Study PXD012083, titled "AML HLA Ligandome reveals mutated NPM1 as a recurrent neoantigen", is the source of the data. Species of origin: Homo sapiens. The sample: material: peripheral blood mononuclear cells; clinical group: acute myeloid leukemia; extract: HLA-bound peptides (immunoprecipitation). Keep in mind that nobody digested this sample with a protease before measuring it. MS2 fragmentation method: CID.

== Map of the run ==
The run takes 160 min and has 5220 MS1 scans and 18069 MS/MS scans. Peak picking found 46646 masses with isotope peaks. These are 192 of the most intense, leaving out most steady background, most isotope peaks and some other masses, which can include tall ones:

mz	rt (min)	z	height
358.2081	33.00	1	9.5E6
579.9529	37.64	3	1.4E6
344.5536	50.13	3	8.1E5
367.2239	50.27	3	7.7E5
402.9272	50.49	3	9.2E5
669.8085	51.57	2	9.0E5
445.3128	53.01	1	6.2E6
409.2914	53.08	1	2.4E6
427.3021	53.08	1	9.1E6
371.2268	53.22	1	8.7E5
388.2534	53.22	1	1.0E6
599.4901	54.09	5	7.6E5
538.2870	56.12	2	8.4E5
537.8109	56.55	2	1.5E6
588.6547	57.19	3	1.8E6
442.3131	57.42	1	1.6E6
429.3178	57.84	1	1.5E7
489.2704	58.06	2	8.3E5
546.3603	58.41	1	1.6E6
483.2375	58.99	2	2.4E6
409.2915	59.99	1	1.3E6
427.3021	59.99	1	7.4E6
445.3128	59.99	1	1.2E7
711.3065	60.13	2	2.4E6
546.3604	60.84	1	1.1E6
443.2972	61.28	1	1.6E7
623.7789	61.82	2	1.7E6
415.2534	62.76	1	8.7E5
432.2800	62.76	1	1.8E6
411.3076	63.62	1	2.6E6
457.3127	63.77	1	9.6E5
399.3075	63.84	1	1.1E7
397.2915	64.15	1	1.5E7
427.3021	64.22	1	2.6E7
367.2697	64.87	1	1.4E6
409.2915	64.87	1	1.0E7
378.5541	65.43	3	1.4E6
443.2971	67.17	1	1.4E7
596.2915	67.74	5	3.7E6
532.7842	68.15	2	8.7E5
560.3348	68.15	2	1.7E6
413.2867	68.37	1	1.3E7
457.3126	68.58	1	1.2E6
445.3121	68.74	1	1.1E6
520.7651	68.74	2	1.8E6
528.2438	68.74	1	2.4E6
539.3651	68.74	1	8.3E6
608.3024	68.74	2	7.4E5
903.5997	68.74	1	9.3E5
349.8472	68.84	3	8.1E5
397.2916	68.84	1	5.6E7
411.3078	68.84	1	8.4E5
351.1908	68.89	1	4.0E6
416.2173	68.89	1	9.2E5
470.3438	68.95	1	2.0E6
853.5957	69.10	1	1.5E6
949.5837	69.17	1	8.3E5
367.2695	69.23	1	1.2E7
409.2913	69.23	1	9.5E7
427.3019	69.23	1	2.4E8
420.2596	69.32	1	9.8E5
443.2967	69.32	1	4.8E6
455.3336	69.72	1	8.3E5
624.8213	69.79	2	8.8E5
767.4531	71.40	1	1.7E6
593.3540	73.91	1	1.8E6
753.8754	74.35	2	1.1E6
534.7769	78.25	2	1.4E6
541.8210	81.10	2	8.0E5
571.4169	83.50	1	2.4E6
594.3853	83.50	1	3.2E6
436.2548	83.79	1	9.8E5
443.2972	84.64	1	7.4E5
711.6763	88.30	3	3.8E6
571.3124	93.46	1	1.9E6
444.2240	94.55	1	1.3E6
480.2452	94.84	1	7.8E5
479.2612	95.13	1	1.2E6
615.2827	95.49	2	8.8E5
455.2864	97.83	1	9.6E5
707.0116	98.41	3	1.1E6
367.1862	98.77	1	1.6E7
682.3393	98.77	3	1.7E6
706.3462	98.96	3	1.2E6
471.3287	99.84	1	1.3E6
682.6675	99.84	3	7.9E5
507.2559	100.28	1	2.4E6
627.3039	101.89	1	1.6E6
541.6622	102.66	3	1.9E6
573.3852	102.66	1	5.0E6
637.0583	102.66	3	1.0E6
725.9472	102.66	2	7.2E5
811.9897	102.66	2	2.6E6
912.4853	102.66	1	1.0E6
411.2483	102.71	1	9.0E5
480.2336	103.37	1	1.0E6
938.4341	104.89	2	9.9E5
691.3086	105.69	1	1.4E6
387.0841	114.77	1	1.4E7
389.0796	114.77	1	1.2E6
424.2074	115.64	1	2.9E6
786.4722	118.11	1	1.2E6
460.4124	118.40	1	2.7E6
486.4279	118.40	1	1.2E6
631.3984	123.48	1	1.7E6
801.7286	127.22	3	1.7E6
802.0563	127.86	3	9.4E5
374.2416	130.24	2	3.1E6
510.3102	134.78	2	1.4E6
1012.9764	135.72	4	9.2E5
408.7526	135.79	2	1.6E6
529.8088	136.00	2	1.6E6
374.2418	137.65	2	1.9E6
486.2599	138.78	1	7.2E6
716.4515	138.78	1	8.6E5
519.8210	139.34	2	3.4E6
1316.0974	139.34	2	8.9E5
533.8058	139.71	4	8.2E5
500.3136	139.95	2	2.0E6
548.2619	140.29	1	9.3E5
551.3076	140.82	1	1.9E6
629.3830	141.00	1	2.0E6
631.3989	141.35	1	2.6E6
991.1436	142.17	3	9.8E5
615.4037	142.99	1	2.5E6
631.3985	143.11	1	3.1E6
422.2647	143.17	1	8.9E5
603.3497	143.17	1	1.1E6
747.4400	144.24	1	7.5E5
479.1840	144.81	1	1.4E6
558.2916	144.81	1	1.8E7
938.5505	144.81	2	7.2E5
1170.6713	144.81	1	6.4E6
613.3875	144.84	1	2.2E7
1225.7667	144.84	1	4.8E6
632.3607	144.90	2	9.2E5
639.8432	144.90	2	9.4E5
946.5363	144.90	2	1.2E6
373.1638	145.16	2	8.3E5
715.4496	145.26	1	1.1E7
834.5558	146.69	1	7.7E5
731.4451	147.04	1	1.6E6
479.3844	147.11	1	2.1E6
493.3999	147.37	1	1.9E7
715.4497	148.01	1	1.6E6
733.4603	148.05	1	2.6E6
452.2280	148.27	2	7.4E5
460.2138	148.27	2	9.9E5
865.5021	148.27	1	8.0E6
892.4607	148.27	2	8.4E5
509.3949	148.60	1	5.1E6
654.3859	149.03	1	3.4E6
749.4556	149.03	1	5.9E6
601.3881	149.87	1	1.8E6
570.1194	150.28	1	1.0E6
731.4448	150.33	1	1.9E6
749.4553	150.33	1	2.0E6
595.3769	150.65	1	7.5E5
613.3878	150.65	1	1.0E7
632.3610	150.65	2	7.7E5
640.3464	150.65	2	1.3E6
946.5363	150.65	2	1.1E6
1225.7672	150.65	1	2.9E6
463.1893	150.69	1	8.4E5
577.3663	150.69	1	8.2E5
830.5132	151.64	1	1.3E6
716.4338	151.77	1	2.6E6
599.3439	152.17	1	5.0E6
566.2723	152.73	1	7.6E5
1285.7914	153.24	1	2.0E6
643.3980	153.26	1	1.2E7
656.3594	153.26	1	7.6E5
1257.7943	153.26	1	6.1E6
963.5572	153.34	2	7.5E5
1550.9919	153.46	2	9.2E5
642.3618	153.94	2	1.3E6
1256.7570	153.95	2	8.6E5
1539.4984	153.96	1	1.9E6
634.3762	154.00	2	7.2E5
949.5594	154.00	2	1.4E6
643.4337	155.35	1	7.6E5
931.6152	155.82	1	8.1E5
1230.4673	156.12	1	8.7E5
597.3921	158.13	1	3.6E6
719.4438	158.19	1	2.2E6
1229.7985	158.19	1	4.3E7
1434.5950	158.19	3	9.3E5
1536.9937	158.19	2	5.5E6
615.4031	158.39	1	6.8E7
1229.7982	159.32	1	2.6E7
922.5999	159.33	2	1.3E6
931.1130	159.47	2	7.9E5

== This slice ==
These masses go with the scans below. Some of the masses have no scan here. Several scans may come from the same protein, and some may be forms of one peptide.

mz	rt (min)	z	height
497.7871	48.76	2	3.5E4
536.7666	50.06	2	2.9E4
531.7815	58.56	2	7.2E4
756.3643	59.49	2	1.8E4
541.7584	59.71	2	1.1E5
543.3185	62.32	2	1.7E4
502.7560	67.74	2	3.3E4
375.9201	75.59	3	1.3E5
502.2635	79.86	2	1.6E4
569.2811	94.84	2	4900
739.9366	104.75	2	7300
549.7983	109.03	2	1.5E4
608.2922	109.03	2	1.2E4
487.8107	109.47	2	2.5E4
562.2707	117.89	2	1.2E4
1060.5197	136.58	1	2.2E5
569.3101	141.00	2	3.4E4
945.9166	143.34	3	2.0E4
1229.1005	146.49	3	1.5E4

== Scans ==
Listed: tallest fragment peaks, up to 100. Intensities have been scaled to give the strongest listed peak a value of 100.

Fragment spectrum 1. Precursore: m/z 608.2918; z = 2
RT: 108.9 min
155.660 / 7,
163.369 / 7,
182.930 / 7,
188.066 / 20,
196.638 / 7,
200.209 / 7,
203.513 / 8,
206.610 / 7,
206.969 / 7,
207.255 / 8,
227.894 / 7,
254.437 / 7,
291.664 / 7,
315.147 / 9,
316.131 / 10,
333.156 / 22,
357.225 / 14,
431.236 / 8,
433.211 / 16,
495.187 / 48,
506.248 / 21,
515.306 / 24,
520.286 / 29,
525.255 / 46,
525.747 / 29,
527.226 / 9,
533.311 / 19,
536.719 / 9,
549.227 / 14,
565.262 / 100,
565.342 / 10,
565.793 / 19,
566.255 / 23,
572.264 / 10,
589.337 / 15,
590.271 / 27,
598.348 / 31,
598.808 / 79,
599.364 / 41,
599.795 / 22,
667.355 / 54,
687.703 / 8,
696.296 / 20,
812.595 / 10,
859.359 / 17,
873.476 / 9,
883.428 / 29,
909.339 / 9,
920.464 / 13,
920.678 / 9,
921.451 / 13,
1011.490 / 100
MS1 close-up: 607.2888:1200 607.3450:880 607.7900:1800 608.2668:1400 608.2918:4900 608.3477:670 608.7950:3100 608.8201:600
Peak assignments:
- y2-H2O, 315.147
- y2-NH3, 316.131
- y2, 333.156
- b3, 357.225
- b7-H2O++, 433.211
- b8++, 506.248
- b4, 520.286
- y4, 549.227
- b5, 667.355
- y5, 696.296
- y6, 859.359
- b7, 883.428
- b8, 1011.490
Call: RTVYFSEQW (prob. 99%)

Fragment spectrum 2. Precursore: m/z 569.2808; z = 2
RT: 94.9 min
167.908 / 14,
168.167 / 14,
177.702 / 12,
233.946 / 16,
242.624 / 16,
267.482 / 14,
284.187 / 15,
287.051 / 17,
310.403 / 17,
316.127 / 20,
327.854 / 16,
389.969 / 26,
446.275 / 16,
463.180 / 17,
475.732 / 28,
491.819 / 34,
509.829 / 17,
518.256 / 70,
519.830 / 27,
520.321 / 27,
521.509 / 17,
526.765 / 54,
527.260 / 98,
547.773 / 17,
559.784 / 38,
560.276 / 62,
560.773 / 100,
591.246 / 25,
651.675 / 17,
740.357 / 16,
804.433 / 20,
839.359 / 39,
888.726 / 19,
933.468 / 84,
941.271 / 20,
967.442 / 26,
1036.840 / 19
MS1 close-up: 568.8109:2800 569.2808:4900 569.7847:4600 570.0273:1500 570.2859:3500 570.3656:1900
Peak assignments:
- y2-H2O, 316.127
- b4, 446.275
- y3, 463.180
- p-H2O++, 560.276
- p-NH3++, 560.773
- y4, 591.246
- b7, 804.433
- y6, 839.359
- b8, 933.468
- y7, 967.442
Call: AVKFTQEEW (prob. 99%)

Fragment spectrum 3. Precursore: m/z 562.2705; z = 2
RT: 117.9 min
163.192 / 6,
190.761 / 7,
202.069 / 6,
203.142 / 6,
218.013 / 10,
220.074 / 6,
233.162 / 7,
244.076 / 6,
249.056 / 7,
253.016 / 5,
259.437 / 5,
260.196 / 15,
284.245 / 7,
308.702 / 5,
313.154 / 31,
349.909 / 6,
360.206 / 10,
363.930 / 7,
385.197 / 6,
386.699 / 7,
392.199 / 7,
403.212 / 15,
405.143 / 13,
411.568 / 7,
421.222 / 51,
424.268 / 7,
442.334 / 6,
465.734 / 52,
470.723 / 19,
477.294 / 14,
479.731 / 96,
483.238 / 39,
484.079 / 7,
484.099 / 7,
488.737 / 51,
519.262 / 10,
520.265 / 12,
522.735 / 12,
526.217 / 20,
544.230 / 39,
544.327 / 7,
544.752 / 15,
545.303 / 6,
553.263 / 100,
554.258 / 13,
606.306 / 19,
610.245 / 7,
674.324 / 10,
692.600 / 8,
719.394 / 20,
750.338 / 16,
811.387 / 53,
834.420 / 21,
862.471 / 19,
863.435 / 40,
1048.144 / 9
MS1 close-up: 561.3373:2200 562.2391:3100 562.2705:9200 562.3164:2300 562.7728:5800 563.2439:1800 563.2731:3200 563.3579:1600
Peak assignments:
- y2, 313.154
- y5++, 360.206
- b4, 405.143
- b8-H2O++, 470.723
- b8++, 479.731
- y7++, 483.238
- p-H2O++, 553.263
- y4, 606.306
- b6, 674.324
- y5, 719.394
- b7, 811.387
- y6, 834.420
Call: GTMDIRHFF (prob. 99%)

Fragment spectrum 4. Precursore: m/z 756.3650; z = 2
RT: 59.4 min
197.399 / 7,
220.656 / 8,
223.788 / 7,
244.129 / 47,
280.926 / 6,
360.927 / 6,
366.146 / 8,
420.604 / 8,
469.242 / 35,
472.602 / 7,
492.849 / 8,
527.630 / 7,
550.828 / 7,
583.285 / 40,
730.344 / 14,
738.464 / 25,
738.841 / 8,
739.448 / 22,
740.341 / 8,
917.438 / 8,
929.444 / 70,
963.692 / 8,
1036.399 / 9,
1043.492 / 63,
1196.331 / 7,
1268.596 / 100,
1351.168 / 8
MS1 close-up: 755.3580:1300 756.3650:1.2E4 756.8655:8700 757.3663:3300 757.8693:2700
Peak assignments:
- y2, 244.129
- y4, 469.242
- y5, 583.285
- y6, 730.344
- b9, 929.444
- b10, 1043.492
- b12, 1268.596
Call: ASLNHSTAFNPQPQ (prob. 90%)

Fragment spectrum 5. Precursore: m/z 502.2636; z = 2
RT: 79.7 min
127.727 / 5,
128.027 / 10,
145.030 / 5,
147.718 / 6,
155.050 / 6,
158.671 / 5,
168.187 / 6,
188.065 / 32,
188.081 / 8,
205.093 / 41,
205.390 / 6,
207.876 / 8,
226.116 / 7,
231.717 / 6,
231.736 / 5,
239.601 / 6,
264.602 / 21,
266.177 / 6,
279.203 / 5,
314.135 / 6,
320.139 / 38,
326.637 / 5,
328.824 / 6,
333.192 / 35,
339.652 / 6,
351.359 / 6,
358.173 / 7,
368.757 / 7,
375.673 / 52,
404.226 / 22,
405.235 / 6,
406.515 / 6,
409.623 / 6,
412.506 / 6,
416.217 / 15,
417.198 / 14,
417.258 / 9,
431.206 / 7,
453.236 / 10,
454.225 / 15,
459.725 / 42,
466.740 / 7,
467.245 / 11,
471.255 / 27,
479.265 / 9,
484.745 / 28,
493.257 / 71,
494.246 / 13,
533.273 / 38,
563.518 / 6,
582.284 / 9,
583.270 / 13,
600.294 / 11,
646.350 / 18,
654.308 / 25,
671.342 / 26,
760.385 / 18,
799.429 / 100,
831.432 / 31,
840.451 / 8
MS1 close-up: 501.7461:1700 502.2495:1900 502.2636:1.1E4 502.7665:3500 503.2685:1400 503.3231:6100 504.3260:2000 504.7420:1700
Peak assignments:
- y1, 205.093
- b3-H2O, 226.116
- y2, 333.192
- b4, 358.173
- y3, 404.226
- y7++, 416.217
- b5-H2O, 453.236
- b5-NH3, 454.225
- y8++, 466.740
- b5, 471.255
- p-H2O++, 493.257
- y4, 533.273
- b6-H2O, 582.284
- b6-NH3, 583.270
- b6, 600.294
- y5, 646.350
- b7-NH3, 654.308
- b7, 671.342
- y6, 760.385
- b8, 799.429
- y7, 831.432
Call: ATANLEAKW (prob. 99%)

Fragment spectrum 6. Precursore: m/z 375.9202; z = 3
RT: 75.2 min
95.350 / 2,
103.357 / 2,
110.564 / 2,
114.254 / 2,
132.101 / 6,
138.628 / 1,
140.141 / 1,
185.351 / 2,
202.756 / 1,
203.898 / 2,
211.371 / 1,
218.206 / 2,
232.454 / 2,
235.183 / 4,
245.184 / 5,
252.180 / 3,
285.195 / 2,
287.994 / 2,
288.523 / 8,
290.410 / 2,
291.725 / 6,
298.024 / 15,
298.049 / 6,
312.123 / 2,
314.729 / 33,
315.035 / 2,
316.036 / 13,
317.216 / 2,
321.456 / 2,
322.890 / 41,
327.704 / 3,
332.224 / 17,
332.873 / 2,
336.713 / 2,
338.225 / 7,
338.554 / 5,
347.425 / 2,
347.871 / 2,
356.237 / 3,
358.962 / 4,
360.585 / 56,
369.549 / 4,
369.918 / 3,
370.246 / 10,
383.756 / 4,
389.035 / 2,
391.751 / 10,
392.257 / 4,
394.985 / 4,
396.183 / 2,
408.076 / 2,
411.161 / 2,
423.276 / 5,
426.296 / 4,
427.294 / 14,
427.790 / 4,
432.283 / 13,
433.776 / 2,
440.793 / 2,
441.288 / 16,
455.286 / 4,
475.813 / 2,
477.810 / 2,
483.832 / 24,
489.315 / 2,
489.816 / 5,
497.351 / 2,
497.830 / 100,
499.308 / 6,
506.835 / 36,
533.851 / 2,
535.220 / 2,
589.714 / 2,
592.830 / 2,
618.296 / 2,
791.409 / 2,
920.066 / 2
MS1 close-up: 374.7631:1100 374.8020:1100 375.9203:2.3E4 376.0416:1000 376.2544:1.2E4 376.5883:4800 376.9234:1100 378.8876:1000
Peak assignments:
- y1, 132.101
- y2, 245.184
- y5++, 314.729
- p-H2O+++, 369.918
- b3, 370.246
- b7++, 391.751
- b4-H2O, 423.276
- b8-H2O++, 432.283
- b4, 441.288
- b9-NH3++, 489.315
- b9++, 497.830
Call: QIKAGKRVLI (prob. 55%); or something unlisted (prob. 45%)

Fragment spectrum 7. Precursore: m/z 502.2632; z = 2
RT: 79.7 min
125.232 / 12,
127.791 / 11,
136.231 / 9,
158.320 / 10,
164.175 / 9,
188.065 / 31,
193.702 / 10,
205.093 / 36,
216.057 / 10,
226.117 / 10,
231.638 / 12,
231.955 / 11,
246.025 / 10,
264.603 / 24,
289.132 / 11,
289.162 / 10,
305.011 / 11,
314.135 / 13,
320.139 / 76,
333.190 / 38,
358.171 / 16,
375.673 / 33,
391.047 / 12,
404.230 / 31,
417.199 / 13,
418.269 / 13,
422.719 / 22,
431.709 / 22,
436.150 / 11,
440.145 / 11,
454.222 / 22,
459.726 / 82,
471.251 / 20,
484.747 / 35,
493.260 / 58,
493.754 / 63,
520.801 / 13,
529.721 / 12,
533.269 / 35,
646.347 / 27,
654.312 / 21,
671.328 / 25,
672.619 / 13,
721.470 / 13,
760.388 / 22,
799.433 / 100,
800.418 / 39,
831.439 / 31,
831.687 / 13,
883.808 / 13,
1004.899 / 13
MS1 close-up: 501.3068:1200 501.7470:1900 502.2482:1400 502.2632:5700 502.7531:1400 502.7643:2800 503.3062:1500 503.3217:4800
Same precursor as scan 5 and at about the same time. Recurring here: scan 5's b8, y1, y2, y3, y4, y5, y6 and y7.
Peak assignments:
- y1, 205.093
- b3-H2O, 226.117
- y2, 333.190
- b4, 358.171
- y3, 404.230
- b5-NH3, 454.222
- b5, 471.251
- p-H2O++, 493.260
- p-NH3++, 493.754
- y4, 533.269
- y5, 646.347
- b7-NH3, 654.312
- b7, 671.328
- y6, 760.388
- b8, 799.433
- y7, 831.439
Call: ATANLEAKW (prob. 99%)

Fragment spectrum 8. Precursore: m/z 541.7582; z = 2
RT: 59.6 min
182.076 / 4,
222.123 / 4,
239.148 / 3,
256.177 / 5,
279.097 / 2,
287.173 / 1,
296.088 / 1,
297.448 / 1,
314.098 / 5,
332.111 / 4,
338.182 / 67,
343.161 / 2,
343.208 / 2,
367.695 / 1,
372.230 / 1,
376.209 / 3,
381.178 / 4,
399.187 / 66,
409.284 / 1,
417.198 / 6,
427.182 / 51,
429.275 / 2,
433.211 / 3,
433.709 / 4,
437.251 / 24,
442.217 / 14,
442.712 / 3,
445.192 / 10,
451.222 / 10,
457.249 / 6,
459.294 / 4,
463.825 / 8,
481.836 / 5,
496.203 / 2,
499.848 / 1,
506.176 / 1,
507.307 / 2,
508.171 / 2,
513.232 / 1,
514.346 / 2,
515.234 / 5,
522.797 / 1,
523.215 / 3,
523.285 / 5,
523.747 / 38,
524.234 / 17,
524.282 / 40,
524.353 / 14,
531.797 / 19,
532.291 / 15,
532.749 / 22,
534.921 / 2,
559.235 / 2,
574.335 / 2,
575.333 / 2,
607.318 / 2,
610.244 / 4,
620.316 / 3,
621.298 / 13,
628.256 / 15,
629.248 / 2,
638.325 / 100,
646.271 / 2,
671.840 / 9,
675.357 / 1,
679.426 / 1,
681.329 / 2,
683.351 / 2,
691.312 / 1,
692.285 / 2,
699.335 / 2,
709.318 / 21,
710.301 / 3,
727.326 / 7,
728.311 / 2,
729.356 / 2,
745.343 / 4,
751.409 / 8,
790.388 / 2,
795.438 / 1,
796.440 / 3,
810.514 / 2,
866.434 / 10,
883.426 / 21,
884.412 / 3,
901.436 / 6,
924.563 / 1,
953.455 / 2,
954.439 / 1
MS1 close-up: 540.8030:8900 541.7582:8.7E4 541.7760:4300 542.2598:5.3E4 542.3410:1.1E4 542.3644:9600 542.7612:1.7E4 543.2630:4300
Peak assignments:
- internal VR, 256.177
- b3-H2O, 314.098
- b3, 332.111
- y2, 338.182
- internal DIN, 343.161
- internal SVR, 343.208
- y6-NH3++, 367.695
- y6++, 376.209
- a4, 417.198
- b4-H2O, 427.182
- y3, 437.251
- b8-H2O++, 442.217
- b8-NH3++, 442.712
- b4, 445.192
- b8++, 451.222
- internal NSVR, 457.249
- y4, 524.282
- p-H2O++, 532.749
- b5, 559.235
- y5-H2O, 620.316
- y5-NH3, 621.298
- b6-H2O, 628.256
- y5, 638.325
- b6, 646.271
- b7-H2O, 727.326
- b7-NH3, 728.311
- b7, 745.343
- y6, 751.409
- y7, 866.434
- b8-H2O, 883.426
- b8-NH3, 884.412
- b8, 901.436
Call: ESDINSVRY (prob. 99%)

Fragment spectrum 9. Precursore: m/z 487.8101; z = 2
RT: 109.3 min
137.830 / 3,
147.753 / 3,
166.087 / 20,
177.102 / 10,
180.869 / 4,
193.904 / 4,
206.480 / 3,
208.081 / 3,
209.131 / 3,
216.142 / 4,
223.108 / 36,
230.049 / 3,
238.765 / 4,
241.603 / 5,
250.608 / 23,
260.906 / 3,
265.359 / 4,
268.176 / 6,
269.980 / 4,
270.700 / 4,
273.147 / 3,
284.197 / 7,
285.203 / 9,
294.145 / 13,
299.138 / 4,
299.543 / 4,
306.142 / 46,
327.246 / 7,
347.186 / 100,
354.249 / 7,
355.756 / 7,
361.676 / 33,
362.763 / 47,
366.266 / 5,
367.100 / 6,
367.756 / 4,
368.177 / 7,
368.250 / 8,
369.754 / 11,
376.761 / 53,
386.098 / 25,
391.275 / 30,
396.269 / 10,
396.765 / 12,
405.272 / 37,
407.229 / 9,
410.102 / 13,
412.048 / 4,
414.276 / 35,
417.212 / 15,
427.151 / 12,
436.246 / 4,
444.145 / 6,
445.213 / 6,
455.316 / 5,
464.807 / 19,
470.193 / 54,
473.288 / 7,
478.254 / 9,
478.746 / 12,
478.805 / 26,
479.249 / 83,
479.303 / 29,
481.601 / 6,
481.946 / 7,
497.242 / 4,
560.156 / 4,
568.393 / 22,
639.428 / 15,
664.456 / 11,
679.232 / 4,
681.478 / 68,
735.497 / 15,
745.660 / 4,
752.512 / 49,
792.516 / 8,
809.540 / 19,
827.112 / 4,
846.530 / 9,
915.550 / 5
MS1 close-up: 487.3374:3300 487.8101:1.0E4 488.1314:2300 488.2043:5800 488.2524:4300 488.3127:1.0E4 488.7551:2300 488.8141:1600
Peak assignments:
- y1, 166.087
- y2, 223.108
- b2-NH3, 268.176
- internal LGL, 284.197
- b2, 285.203
- y3, 294.145
- b7-H2O++, 367.756
- b7-NH3++, 368.250
- b7++, 376.761
- b8-H2O++, 396.269
- b8++, 405.272
- y4, 407.229
- p-H2O++, 478.805
- p-NH3++, 479.303
- b5, 568.393
- b6-NH3, 664.456
- b6, 681.478
- b7, 752.512
- b8-NH3, 792.516
- b8, 809.540
Call: KRLGLLAGF (prob. 99%)

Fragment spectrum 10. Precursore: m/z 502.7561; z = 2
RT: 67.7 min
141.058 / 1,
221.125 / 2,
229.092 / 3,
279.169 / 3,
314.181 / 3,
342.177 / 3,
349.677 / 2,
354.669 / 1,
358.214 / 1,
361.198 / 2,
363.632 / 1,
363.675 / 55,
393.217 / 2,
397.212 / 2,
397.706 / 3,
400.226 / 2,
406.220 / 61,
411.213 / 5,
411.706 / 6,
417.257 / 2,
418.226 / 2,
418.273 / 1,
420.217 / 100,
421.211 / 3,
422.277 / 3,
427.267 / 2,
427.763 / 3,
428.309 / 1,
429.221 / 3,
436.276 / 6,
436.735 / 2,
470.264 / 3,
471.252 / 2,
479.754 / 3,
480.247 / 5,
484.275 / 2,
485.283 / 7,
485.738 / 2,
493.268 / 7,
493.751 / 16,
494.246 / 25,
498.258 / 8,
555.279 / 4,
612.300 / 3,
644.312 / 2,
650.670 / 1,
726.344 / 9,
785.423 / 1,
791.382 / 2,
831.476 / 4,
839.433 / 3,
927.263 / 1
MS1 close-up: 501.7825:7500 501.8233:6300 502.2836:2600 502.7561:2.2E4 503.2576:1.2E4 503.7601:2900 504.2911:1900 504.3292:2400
Peak assignments:
- internal GGN, 229.092
- y2, 279.169
- internal GGNL, 342.177
- b7-H2O++, 354.669
- b3, 361.198
- b7++, 363.675
- y3, 393.217
- b8-H2O++, 411.213
- b8-NH3++, 411.706
- b8++, 420.217
- a4, 470.264
- b4-H2O, 480.247
- p-H2O++, 493.751
- p-NH3++, 494.246
- b4, 498.258
- b5, 555.279
- b6, 612.300
- y6, 644.312
- b7, 726.344
- y7, 791.382
- b8, 839.433
Call: GRFHGGNLF (prob. 99%)

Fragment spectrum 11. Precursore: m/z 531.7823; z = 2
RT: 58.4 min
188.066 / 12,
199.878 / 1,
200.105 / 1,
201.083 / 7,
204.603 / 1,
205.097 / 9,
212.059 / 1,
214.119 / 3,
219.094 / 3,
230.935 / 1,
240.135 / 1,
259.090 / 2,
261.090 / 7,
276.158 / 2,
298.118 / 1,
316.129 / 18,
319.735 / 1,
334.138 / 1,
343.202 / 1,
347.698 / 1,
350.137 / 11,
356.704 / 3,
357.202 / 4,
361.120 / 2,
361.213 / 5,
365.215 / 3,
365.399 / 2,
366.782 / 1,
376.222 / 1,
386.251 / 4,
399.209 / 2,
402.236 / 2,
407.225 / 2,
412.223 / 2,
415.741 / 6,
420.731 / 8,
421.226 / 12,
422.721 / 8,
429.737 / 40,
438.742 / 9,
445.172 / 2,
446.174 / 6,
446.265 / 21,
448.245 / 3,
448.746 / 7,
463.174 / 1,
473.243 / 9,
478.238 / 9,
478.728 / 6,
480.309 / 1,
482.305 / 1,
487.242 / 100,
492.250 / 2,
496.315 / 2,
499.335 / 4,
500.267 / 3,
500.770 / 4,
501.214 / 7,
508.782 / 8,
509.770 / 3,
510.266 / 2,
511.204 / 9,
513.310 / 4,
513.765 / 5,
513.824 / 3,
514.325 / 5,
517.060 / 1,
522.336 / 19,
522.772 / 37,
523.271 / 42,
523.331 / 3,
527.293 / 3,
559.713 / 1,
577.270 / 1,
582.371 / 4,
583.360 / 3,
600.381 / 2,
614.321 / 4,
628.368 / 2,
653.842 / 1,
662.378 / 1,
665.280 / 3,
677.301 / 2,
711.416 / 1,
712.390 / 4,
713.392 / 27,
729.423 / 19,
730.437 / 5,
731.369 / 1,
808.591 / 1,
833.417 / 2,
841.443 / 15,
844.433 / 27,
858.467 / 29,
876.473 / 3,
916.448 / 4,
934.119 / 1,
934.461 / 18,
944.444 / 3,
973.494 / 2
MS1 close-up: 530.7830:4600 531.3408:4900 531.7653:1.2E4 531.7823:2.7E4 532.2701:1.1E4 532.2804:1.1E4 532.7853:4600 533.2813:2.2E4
Peak assignments:
- y1, 205.097
- y2-H2O, 316.129
- y2, 334.138
- b6-NH3++, 356.704
- b6++, 365.215
- b3, 386.251
- b7-H2O++, 420.731
- b7-NH3++, 421.226
- b7++, 429.737
- y3-H2O, 445.172
- b4-NH3, 482.305
- b4, 499.335
- p-H2O++, 522.772
- p-NH3++, 523.271
- b5-H2O, 582.371
- b5-NH3, 583.360
- b5, 600.381
- b6-H2O, 711.416
- b6-NH3, 712.390
- b6, 729.423
- y6, 833.417
- b7-NH3, 841.443
- b7, 858.467
- y7-H2O, 916.448
- y7, 934.461
Call: KTRITEEW (prob. 99%)

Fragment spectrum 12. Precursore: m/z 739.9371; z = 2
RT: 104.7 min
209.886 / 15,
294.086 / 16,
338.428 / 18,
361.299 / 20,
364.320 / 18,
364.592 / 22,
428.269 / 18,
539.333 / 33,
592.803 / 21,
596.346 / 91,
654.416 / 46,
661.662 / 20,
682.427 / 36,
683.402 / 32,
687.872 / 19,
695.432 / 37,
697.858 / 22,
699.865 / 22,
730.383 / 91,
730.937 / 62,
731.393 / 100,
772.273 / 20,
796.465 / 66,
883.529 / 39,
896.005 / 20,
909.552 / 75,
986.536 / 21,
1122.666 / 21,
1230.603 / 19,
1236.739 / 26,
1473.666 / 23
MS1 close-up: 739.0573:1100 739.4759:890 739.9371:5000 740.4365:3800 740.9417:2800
Peak assignments:
- y5, 539.333
- y6, 596.346
- y13++, 682.427
- b6, 683.402
- y7, 695.432
- p-H2O++, 730.937
- y8, 796.465
- b8, 883.529
- y9, 909.552
- y11, 1122.666
Call: DKLNVITVGPRGPL (prob. 99%)

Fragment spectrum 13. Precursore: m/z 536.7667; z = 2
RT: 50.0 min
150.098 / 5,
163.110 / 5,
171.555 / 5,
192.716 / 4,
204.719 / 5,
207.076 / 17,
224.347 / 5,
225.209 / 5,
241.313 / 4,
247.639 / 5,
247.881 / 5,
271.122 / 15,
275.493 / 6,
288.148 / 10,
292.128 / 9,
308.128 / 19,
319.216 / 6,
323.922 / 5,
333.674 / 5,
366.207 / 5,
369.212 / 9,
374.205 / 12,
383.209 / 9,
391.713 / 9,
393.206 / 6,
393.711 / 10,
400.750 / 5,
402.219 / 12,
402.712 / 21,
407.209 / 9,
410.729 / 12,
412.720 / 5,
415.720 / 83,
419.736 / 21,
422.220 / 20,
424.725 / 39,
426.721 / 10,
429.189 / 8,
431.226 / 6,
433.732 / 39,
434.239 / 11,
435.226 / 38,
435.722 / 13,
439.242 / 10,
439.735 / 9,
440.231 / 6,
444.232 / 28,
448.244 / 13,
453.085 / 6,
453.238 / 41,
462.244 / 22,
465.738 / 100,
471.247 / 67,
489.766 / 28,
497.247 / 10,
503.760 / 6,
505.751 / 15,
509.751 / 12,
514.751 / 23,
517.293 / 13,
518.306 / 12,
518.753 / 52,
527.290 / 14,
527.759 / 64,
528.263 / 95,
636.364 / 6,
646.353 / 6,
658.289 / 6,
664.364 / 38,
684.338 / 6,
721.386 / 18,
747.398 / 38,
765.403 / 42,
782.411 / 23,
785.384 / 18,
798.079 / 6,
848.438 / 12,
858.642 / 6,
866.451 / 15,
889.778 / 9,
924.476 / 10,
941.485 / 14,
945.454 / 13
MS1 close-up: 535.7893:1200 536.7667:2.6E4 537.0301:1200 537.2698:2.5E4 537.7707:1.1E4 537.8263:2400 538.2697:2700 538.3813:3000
Peak assignments:
- y2, 207.076
- b2-NH3, 271.122
- b2, 288.148
- y3, 308.128
- b6-H2O++, 374.205
- b6++, 383.209
- b7-H2O++, 424.725
- b7++, 433.732
- b8-H2O++, 453.238
- b8++, 462.244
- y8++, 471.247
- b4, 517.293
- p-H2O++, 527.759
- p-NH3++, 528.263
- a5, 636.364
- b5-H2O, 646.353
- b5, 664.364
- b6-H2O, 747.398
- b6, 765.403
- y7, 785.384
- b7-H2O, 848.438
- b7, 866.451
- y8-NH3, 924.476
- y8, 941.485
Call: MRKTFTTGM (prob. 99%)

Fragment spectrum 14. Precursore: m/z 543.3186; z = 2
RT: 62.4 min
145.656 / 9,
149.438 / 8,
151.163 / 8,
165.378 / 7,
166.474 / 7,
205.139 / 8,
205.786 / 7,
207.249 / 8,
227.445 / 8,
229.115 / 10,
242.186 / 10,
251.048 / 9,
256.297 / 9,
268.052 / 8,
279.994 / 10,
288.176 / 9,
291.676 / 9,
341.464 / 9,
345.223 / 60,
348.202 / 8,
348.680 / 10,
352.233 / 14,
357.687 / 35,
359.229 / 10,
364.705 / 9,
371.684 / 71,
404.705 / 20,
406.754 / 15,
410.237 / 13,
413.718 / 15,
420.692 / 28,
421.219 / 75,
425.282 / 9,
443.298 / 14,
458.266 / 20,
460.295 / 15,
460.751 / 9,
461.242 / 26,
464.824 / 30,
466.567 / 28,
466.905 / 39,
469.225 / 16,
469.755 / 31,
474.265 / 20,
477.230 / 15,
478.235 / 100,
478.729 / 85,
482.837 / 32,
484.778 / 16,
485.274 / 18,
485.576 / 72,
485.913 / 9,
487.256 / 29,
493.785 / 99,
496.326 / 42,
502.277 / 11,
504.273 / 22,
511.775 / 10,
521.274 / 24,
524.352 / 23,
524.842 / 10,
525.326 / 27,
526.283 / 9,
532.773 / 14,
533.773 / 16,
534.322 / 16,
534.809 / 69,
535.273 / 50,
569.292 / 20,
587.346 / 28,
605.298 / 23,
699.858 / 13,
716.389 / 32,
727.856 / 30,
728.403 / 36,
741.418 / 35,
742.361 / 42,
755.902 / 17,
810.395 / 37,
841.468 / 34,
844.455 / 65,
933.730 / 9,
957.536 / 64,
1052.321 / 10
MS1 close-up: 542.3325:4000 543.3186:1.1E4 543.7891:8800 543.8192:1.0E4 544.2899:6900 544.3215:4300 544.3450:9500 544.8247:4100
Peak assignments:
- b2, 242.186
- y3, 345.223
- b3-H2O, 352.233
- y7-H2O++, 413.718
- y4, 474.265
- b8++, 484.778
- p-H2O++, 534.322
- p-NH3++, 534.809
- y5, 587.346
- y6, 716.389
- b6, 741.418
- y7, 844.455
- y8, 957.536
Call: KLQELEARV (prob. 99%)

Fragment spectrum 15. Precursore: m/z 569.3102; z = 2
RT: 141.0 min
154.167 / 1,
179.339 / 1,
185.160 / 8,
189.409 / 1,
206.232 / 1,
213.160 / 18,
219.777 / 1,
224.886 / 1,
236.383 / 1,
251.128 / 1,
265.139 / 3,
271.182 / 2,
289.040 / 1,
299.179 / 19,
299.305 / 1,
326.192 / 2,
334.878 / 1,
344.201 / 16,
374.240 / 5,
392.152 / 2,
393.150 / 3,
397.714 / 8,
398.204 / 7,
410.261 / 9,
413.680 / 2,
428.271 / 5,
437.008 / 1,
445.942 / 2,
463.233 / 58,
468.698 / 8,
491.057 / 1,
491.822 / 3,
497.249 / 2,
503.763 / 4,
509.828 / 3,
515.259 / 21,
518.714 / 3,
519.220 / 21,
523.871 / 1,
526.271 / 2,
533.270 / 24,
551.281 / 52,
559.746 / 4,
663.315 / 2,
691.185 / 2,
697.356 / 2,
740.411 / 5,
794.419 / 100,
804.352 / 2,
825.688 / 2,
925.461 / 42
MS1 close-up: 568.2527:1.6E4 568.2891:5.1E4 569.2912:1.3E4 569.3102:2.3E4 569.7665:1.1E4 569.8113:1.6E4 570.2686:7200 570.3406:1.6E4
Peak assignments:
- b2, 213.160
- b3-H2O, 326.192
- b3, 344.201
- y6++, 397.714
- y3, 398.204
- y7++, 463.233
- b8++, 503.763
- b6, 740.411
- y6, 794.419
- y7, 925.461
Call: VLMPWIHEL (prob. 90%)

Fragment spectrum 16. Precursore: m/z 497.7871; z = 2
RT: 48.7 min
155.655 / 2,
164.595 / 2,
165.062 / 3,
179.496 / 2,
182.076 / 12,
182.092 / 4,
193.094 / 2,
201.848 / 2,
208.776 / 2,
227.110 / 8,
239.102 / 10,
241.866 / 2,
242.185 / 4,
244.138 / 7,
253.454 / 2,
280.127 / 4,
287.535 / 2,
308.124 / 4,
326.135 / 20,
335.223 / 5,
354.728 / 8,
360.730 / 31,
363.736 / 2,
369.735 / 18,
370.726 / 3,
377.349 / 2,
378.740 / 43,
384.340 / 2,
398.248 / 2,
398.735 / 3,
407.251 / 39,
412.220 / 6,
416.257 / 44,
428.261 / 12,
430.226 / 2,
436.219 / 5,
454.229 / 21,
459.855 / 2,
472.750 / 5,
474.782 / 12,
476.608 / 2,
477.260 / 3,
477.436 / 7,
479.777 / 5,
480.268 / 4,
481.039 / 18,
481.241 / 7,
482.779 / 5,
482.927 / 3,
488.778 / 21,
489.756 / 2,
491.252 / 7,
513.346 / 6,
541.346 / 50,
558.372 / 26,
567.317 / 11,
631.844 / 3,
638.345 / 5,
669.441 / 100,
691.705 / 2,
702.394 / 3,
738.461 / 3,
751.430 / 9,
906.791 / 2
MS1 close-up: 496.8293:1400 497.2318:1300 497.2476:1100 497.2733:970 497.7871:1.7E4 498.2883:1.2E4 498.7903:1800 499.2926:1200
Peak assignments:
- b2-NH3, 227.110
- y2, 239.102
- internal LK, 242.185
- b2, 244.138
- y3-H2O, 308.124
- y3, 326.135
- b6++, 335.223
- b7-H2O++, 369.735
- b7++, 378.740
- b8-H2O++, 398.248
- b8-NH3++, 398.735
- b8++, 407.251
- b4, 428.261
- y4-H2O, 436.219
- y4, 454.229
- p-H2O++, 488.778
- a5, 513.346
- b5, 541.346
- y5, 567.317
- y6, 638.345
- b6, 669.441
- b7-H2O, 738.461
- y7, 751.430
Call: SRIALKSGY (prob. 99%)

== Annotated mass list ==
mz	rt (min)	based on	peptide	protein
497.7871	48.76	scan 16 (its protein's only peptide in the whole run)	SRIALKSGY	FRG1 (rests on one peptide)
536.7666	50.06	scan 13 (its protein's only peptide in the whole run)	MRKTFTTGM	MYO18A (rests on one peptide)
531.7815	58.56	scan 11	KTRITEEW	FGD3
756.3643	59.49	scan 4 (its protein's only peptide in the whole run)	ASLNHSTAFNPQPQ	RUNX1 (rests on one peptide)
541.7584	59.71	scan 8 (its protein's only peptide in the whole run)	ESDINSVRY	GNB5 (rests on one peptide)
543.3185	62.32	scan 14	KLQELEARV	SYNE3
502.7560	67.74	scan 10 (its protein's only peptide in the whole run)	GRFHGGNLF	GFER (rests on one peptide)
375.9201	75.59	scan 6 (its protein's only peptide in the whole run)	QIKAGKRVLI (uncertain)	PGAM2, if the peptide is right (rests on one peptide)
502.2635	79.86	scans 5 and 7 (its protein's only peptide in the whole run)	ATANLEAKW	VPS13B (rests on one peptide)
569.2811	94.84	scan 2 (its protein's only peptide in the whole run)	AVKFTQEEW	ZNF552 (or a close relative) (rests on one peptide)
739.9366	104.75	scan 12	DKLNVITVGPRGPL	CAT
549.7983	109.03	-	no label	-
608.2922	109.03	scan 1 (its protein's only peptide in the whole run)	RTVYFSEQW	KIF11 (rests on one peptide)
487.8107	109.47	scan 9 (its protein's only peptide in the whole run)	KRLGLLAGF	TMBIM6 (rests on one peptide)
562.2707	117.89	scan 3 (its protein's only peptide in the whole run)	GTMDIRHFF	RBM12 (rests on one peptide)
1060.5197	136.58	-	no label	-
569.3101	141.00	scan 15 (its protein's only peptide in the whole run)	VLMPWIHEL	NLRP1 (rests on one peptide)
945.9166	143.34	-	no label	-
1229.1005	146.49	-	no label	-